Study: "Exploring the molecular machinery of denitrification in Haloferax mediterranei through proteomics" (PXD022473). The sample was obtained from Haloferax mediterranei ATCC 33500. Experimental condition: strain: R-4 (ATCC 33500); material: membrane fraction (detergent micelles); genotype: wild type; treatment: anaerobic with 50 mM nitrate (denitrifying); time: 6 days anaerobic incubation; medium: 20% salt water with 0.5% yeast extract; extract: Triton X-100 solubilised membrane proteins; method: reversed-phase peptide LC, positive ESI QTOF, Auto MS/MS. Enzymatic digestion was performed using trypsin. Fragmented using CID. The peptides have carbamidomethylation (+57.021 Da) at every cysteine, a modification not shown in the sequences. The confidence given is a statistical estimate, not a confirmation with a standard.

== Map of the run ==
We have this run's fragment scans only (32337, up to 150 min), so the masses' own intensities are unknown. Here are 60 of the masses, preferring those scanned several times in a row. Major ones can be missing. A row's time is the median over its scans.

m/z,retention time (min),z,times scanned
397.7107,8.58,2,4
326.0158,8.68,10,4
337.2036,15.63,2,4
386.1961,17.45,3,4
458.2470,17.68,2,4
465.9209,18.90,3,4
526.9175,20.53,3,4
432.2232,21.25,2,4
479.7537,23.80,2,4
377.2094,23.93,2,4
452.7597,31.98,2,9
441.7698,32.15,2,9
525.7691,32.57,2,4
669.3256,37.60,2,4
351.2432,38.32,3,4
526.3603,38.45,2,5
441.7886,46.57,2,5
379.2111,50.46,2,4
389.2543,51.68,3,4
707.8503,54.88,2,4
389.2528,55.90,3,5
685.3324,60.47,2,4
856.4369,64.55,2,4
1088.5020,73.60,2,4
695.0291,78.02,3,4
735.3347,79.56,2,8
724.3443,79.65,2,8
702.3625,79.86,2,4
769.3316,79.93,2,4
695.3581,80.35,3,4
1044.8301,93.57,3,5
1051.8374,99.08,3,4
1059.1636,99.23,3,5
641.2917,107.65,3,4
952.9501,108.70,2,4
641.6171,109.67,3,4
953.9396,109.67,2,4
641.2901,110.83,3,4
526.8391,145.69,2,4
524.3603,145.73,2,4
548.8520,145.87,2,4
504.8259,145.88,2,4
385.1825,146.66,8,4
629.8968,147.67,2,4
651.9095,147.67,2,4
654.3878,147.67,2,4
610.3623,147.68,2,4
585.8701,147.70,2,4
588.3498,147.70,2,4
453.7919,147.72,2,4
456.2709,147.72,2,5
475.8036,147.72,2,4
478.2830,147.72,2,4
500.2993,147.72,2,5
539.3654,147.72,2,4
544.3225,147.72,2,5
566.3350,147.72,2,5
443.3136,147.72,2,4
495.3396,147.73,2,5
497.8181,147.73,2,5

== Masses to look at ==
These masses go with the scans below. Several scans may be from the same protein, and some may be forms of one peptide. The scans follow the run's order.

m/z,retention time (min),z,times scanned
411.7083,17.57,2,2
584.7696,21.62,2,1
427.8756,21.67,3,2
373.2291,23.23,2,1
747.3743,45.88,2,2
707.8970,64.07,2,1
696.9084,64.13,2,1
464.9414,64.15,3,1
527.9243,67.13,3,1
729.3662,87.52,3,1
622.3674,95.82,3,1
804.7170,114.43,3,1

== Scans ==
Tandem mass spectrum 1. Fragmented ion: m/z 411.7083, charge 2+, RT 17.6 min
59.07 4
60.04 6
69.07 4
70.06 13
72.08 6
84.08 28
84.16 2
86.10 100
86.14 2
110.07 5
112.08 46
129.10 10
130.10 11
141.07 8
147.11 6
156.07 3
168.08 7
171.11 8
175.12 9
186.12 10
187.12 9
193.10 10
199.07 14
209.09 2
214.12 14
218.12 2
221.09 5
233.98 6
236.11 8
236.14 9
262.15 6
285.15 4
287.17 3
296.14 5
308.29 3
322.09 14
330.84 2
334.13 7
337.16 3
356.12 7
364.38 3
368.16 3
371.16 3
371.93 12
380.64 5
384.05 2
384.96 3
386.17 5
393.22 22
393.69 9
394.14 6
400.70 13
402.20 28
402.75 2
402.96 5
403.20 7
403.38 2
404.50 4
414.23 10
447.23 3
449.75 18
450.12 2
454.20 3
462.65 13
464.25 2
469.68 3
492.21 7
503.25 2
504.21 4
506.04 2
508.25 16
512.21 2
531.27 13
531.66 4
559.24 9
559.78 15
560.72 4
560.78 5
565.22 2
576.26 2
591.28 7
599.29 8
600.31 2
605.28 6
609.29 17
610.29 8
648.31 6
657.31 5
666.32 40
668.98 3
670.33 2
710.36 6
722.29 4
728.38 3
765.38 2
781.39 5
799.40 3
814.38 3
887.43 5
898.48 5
Peak identities: -
First choice: unidentified

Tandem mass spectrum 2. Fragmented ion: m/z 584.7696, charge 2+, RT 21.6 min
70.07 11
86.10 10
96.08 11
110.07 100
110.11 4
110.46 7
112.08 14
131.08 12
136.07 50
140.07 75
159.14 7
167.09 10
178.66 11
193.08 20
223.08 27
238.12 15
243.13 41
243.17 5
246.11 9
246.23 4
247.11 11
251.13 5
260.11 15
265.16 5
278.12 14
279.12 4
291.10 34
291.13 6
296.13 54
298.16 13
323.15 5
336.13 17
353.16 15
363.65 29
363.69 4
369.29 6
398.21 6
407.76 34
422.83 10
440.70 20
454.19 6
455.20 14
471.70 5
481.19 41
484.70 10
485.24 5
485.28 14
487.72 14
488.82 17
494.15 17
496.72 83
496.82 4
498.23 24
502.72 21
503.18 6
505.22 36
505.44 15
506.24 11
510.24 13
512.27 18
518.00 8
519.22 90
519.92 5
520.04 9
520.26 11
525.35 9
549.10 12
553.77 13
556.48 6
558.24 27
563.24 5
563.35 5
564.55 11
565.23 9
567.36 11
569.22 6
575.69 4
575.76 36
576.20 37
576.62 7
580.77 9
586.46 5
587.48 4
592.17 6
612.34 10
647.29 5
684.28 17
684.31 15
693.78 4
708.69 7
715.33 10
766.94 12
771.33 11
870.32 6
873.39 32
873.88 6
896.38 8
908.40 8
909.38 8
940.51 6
Peak identities: 86.10 is L/I immonium, 110.07 is H immonium, 131.08 is a2, 243.13 is y2-H2O, 278.12 is b3-H2O, 296.13 is b3, 353.16 is b4, 398.21 is y3, 485.24 is y4, 496.72 is y9-H2O++, 519.22 is b10++, 575.76 is precursor-H2O++, 715.33 is y6, 771.33 is b8, 873.39 is y8, 908.40 is b9
First choice: SAHGTTESHEL
Conf.: 0.90
Protein: Lipoprotein (HFX_5049, I3R9H6)

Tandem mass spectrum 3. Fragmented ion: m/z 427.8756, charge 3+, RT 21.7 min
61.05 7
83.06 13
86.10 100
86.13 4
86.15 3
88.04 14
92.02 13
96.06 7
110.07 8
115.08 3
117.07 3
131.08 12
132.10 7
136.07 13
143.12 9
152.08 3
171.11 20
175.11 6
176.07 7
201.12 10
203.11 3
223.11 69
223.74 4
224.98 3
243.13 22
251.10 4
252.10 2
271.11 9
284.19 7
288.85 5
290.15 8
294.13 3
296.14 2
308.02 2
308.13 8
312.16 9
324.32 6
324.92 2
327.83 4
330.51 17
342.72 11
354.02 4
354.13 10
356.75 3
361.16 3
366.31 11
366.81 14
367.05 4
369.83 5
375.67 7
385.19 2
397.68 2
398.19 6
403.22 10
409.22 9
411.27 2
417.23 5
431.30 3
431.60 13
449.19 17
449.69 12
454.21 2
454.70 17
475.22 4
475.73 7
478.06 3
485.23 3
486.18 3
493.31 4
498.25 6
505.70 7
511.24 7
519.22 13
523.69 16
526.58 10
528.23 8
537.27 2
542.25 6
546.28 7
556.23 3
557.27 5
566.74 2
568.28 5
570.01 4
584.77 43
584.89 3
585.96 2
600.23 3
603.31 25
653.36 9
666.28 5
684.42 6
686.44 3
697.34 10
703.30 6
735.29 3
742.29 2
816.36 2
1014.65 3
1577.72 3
Peak identities: 86.10 is L/I immonium, 110.07 is H immonium, 201.12 is b2, 243.13 is y2-H2O, 409.22 is b4, 485.23 is y4, 511.24 is b10++, 566.74 is b11-H2O++, 584.77 is y11++, 816.36 is y7
First choice: ISAHGTTESHEL
Conf.: 0.90
Protein: Lipoprotein (HFX_5049, I3R9H6)

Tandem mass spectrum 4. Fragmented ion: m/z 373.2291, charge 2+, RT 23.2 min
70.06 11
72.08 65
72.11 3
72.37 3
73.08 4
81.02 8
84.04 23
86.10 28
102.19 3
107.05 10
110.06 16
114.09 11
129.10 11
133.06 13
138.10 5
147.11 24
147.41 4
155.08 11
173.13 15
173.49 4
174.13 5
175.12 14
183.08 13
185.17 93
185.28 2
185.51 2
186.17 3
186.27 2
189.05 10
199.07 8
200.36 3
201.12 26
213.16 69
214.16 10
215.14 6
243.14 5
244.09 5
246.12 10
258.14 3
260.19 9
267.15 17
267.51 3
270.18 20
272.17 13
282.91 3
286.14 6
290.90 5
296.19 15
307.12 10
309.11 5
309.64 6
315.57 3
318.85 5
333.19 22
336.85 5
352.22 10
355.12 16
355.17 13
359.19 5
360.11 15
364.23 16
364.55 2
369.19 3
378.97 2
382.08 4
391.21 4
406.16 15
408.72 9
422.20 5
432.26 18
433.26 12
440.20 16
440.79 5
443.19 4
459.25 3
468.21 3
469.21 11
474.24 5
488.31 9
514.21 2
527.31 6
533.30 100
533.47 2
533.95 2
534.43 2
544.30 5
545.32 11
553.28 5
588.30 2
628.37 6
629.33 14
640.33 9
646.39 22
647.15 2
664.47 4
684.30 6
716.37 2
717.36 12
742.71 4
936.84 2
Peak identities: 72.08 is V immonium, 73.08 is V immonium 13C, 86.10 is L/I immonium, 173.13 is TV-CO internal, 175.12 is y1, 185.17 is a2, 201.12 is TV internal, 213.16 is b2, 267.15 is y5++, 333.19 is y3, 359.19 is TVGT internal, 364.23 is precursor-H2O++, 432.26 is y4, 533.30 is y5, 628.37 is y6-H2O, 646.39 is y6
First choice: VLTVGTR
Conf.: 0.90
Protein: Acetyl transferase (hat-1, I3R862)

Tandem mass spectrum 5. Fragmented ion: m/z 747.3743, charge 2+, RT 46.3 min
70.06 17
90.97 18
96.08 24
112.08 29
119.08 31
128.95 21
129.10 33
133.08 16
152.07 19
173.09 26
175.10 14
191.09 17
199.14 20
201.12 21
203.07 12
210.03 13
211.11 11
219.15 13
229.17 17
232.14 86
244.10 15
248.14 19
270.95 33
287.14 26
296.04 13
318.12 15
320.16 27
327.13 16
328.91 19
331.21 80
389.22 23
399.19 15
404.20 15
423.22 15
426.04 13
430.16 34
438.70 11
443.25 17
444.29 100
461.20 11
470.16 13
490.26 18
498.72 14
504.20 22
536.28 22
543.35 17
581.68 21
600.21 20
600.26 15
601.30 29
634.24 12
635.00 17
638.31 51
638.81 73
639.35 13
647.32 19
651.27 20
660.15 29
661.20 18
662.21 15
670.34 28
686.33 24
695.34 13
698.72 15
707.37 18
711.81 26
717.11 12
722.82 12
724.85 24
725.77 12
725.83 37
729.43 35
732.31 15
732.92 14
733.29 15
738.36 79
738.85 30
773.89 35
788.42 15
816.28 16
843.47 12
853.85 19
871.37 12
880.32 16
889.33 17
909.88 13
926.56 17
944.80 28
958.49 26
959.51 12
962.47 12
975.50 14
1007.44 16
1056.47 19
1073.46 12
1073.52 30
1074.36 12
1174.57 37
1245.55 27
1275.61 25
Peak identities: 232.14 is y2, 320.16 is b3, 331.21 is y3, 444.29 is y4, 543.35 is y5, 638.31 is y12++, 638.81 is y12++ 13C, 651.27 is b6, 729.43 is y7, 738.36 is precursor-H2O++, 738.85 is precursor-NH3++, 843.47 is y8, 880.32 is b8, 958.49 is y9, 1073.52 is y10, 1174.57 is y11, 1245.55 is b12-NH3, 1275.61 is y12
First choice: FATTDDNDAVIVGR
Conf.: 0.90
Protein: Transcriptional regulator (HFX_2452, I3R7C7)

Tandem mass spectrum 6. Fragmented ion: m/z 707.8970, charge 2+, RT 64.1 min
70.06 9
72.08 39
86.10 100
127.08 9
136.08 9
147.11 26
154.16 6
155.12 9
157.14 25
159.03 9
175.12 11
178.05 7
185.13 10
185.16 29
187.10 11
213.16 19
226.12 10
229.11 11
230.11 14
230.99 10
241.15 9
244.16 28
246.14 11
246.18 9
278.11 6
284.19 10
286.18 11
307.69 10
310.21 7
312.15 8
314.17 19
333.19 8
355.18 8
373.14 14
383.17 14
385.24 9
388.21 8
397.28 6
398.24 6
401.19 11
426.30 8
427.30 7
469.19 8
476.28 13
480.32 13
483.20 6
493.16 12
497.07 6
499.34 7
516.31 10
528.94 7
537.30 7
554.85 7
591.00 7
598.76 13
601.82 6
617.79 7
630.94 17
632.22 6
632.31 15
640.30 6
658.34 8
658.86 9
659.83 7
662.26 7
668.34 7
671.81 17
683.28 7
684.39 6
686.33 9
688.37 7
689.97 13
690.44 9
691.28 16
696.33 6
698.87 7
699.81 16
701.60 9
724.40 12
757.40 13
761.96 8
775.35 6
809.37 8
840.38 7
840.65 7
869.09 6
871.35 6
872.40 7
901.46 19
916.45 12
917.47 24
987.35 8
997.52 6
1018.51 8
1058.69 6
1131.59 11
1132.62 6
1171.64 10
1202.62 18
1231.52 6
Peak identities: 70.06 is P immonium, 72.08 is V immonium, 86.10 is L/I immonium, 147.11 is y1, 185.16 is a2, 213.16 is b2, 244.16 is y2, 284.19 is b3, 397.28 is b4, 480.32 is b5-H2O, 601.82 is y12++, 917.47 is y9, 1018.51 is y10, 1131.59 is y11, 1171.64 is b12, 1202.62 is y12
First choice: VIAITPPADGTLPK with a sodium ion in place of a proton (+21.982 Da); the site is not settled
Conf.: 0.40
Runners-up: another sequence or form (0.60)
Protein: Lipoprotein (HFX_5049, I3R9H6), if the peptide is right

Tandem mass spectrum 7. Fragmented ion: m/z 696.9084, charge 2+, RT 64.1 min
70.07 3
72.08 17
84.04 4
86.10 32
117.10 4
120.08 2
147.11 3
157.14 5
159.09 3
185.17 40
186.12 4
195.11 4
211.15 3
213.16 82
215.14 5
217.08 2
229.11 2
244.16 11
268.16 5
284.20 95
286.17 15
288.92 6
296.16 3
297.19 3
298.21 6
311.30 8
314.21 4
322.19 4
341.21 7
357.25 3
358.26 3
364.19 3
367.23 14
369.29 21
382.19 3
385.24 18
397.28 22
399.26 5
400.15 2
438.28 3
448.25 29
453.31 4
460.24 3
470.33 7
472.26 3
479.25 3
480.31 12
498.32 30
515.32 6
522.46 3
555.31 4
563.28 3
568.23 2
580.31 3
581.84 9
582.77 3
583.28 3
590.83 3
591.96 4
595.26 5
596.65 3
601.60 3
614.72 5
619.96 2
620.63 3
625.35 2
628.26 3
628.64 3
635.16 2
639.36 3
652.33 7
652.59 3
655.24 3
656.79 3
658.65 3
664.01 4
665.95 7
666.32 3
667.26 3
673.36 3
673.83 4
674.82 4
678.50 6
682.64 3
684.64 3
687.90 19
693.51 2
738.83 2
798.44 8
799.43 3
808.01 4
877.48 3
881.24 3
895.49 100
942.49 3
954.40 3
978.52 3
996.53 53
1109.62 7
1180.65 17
Peak identities: 70.07 is P immonium, 72.08 is V immonium, 86.10 is L/I immonium, 147.11 is y1, 185.17 is a2, 195.11 is PP internal, 211.15 is LP internal, 213.16 is b2, 215.14 is IT internal, 244.16 is y2, 268.16 is AIT-H2O internal, 284.20 is b3, 286.17 is AIT internal, 298.21 is IAI internal, 357.25 is y3, 369.29 is a4, 397.28 is b4, 399.26 is IAIT internal, 448.25 is y9++, 470.33 is a5, 480.31 is b5-H2O, 498.32 is b5, 515.32 is y5, 555.31 is y11++, 590.83 is y12++, 687.90 is precursor-H2O++, 798.44 is y8, 877.48 is y9-H2O, 895.49 is y9, 978.52 is y10-H2O, 996.53 is y10, 1109.62 is y11, 1180.65 is y12
First choice: VIAITPPADGTLPK
Conf.: 0.99
Protein: Lipoprotein (HFX_5049, I3R9H6)

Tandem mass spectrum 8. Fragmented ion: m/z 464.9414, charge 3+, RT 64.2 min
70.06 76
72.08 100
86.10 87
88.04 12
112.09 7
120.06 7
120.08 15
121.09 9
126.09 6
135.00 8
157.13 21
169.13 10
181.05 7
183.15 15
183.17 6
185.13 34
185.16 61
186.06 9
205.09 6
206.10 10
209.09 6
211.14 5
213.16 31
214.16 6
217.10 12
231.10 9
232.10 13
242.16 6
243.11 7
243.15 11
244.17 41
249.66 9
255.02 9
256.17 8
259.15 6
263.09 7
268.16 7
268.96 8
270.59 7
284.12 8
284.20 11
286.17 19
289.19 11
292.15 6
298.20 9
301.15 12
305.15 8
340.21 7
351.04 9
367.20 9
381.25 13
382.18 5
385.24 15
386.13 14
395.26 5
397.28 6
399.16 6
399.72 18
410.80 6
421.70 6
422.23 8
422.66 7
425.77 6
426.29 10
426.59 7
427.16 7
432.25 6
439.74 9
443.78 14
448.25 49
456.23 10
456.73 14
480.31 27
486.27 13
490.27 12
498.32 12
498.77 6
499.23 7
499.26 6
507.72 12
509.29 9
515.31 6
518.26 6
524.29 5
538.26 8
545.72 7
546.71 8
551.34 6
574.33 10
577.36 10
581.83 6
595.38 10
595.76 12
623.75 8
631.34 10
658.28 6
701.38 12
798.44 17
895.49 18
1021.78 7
The same neutral mass as scan 7, at another charge and at about the same time. The peaks in common include that scan's b2, b3, b4, b5, y2, y8, y9 and y9++.
Peak identities: 70.06 is P immonium, 72.08 is V immonium, 86.10 is L/I immonium, 88.04 is D immonium, 157.13 is IA-CO internal, 185.13 is IA internal, 185.16 is a2, 211.14 is LP internal, 213.16 is b2, 244.17 is y2, 284.20 is b3, 367.20 is TPPA internal, 397.28 is b4, 399.72 is y8++, 439.74 is y9-NH3++, 448.25 is y9++, 480.31 is b5-H2O, 498.32 is b5, 498.77 is y10++, 577.36 is b6-H2O, 581.83 is y12-H2O++, 595.38 is b6, 701.38 is y7, 798.44 is y8, 895.49 is y9
First choice: VIAITPPADGTLPK
Conf.: 0.99
Protein: Lipoprotein (HFX_5049, I3R9H6)

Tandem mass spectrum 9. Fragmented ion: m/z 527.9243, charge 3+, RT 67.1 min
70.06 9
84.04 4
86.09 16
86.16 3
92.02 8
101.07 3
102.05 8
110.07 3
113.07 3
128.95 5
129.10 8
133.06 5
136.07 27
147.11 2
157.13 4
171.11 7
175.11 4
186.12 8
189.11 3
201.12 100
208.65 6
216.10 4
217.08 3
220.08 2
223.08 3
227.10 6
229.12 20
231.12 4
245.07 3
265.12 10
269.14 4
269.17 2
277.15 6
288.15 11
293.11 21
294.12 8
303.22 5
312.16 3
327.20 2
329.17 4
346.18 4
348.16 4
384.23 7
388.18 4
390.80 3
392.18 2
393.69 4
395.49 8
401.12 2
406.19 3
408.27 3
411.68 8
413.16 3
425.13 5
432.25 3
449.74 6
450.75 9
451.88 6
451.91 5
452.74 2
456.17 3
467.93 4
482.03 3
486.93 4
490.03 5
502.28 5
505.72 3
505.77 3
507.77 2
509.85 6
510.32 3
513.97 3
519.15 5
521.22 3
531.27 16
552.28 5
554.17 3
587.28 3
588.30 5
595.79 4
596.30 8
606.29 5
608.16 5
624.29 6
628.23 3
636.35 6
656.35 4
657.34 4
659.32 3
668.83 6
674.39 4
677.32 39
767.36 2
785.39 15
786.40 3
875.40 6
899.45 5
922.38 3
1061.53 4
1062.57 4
Peak identities: 84.04 is E-H2O immonium, 86.09 is L/I immonium, 102.05 is E immonium, 110.07 is H immonium, 136.07 is Y immonium, 201.12 is a2, 217.08 is ES internal, 229.12 is b2, 265.12 is YE-CO internal, 293.11 is YE internal, 392.18 is b3, 406.19 is IYE internal, 432.25 is y4, 449.74 is y8++, 521.22 is b4, 531.27 is y9++, 552.28 is y5-NH3, 587.28 is y10-NH3++, 595.79 is y10++, 656.35 is y6, 677.32 is y11++, 785.39 is y7, 1061.53 is y9
First choice: DIYEYIESHGTVR
Conf.: 0.99
Protein: Acetyl transferase (hat-1, I3R862)

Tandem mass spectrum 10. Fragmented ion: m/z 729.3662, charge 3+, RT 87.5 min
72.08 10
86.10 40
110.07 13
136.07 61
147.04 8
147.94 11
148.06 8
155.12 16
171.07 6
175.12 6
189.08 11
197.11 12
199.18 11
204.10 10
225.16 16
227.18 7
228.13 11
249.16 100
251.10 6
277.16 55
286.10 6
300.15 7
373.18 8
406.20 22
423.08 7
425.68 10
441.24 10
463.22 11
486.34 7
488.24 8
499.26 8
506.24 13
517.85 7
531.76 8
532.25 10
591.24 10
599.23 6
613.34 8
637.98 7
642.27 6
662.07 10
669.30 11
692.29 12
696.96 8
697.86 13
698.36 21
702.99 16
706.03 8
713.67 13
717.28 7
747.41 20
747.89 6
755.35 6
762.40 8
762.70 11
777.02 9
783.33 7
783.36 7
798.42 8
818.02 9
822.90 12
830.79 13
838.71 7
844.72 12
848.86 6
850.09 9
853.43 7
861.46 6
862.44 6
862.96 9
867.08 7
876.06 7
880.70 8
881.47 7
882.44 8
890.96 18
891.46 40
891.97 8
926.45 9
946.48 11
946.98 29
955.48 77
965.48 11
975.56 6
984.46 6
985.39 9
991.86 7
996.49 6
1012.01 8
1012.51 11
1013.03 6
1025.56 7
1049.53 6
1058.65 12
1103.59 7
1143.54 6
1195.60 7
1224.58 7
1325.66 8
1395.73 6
Peak identities: 72.08 is V immonium, 86.10 is L/I immonium, 110.07 is H immonium, 136.07 is Y immonium, 175.12 is y1, 249.16 is a2, 277.16 is b2, 406.20 is b3, 441.24 is y7++, 463.22 is b4, 486.34 is y4, 697.86 is y12++, 747.41 is y13++, 853.43 is y15-H2O++, 862.44 is y15++, 881.47 is y7, 882.44 is y16-NH3++, 890.96 is y16++, 946.48 is y17-H2O++, 946.98 is y17-NH3++, 955.48 is y17++, 996.49 is y8, 1012.01 is y18++, 1012.51 is y18++ 13C
First choice: YIEGETVADVLDHEEVVLR
Conf.: 0.90
Protein: Acetyl transferase (hat-1, I3R862)

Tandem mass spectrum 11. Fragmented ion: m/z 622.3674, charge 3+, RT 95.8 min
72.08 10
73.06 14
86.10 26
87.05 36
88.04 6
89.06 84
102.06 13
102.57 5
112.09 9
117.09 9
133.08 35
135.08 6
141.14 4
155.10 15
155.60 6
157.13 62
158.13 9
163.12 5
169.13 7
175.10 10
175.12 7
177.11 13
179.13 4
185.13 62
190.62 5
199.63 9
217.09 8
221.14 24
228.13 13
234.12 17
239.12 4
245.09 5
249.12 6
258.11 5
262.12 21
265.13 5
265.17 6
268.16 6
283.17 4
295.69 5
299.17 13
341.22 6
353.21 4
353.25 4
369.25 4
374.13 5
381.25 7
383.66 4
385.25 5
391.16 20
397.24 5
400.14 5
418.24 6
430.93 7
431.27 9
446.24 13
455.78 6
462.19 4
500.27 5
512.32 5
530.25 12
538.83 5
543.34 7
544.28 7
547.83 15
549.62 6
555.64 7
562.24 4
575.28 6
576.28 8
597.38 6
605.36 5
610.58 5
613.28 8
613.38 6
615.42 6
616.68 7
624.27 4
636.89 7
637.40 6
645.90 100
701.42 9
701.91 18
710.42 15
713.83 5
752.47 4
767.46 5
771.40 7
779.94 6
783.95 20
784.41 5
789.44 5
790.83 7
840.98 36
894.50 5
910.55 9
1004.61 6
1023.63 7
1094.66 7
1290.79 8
Peak identities: 72.08 is V immonium, 86.10 is L/I immonium, 157.13 is a2, 175.12 is y1, 185.13 is b2, 228.13 is LN internal, 262.12 is NF internal, 299.17 is b3, 341.22 is VALG internal, 381.25 is PVAL internal, 391.16 is NFE internal, 418.24 is a4, 446.24 is b4, 455.78 is y8++, 512.32 is y9++, 538.83 is y10-H2O++, 547.83 is y10++, 575.28 is b5, 597.38 is y11++, 615.42 is y5, 616.68 is precursor-NH3+++, 636.89 is y12-H2O++, 645.90 is y12++, 701.42 is y13-H2O++, 701.91 is y13-NH3++, 710.42 is y13++, 752.47 is y6, 771.40 is b7, 783.95 is y14++, 789.44 is b15++, 840.98 is y15++, 910.55 is y8, 1023.63 is y9, 1094.66 is y10, 1290.79 is y12
First choice: ALNFEPVALGTHLTILR
Conf.: 0.90
Protein: Acetyl transferase (hat-1, I3R862)

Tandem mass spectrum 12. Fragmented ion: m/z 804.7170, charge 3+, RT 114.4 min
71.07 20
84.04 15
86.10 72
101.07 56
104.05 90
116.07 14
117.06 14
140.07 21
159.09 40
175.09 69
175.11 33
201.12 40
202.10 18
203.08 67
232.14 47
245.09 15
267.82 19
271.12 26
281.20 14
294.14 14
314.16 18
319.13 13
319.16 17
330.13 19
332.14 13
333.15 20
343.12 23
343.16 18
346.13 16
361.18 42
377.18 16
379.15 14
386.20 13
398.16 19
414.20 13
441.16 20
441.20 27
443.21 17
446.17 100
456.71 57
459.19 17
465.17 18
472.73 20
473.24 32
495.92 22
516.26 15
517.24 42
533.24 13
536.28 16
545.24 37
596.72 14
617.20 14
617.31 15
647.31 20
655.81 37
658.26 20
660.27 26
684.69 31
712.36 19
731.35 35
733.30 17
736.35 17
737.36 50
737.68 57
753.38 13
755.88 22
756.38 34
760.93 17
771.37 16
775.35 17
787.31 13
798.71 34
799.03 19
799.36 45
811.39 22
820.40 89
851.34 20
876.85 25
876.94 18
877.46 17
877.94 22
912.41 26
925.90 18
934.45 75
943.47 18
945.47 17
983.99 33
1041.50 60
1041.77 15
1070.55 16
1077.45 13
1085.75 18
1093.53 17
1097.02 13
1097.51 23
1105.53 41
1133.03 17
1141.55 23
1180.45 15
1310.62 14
Peak identities: 86.10 is L/I immonium, 104.05 is M immonium, 175.09 is a2, 201.12 is SL internal, 203.08 is b2, 232.14 is y2, 330.13 is DVD internal, 343.16 is QDV internal, 361.18 is y3, 414.20 is AQDV internal, 443.21 is DVDL internal, 446.17 is b4, 456.71 is y8++, 459.19 is y4-NH3, 517.24 is a5, 545.24 is b5, 647.31 is y12-NH3++, 655.81 is y12++, 660.27 is b6, 712.36 is y13++, 737.36 is y20+++, 755.88 is y14++, 756.38 is y14++ 13C, 775.35 is y7, 798.71 is precursor-H2O+++, 799.03 is precursor-NH3+++, 799.36 is precursor-NH3+++ 13C, 811.39 is y15-H2O++, 820.40 is y15++, 876.94 is y16++, 912.41 is y8, 934.45 is y17++, 983.99 is y18++, 1041.50 is y19++, 1097.02 is y20-NH3++, 1097.51 is y20-NH3++ 13C, 1105.53 is y20++, 1310.62 is y12
First choice: MAQDVDLESLVDAIHEVADEGR
Conf.: 0.99
Protein: Acetyl transferase (hat-1, I3R862)

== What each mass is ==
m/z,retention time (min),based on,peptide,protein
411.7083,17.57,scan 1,no label,-
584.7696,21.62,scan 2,SAHGTTESHEL,Lipoprotein (I3R9H6)
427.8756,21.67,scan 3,ISAHGTTESHEL,Lipoprotein (I3R9H6)
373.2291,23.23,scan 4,VLTVGTR,hat-1
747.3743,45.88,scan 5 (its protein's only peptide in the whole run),FATTDDNDAVIVGR,Transcriptional regulator (I3R7C7) (rests on one peptide)
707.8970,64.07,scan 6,"VIAITPPADGTLPK plus a sodium ion in place of a proton (+21.982 Da), site not determined (only a guess)","Lipoprotein (I3R9H6), if the peptide is right"
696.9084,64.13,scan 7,VIAITPPADGTLPK,Lipoprotein (I3R9H6)
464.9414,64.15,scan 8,VIAITPPADGTLPK,Lipoprotein (I3R9H6)
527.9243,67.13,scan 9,DIYEYIESHGTVR,hat-1
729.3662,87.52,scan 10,YIEGETVADVLDHEEVVLR,hat-1
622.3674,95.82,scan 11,ALNFEPVALGTHLTILR,hat-1
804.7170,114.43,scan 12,MAQDVDLESLVDAIHEVADEGR,hat-1

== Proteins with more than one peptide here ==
- Scans 2, 3, 7 and 8: 3 peptides of Lipoprotein (HFX_5049, I3R9H6). These scans cover residues 46-59 and 120-131 of its 131 residues. Scan 6 may belong here too.
- Scans 4, 9, 10, 11 and 12: 5 peptides of Acetyl transferase (hat-1, I3R862). These scans cover residues 16-28, 35-51, 86-126 and 163-169 of its 244 residues.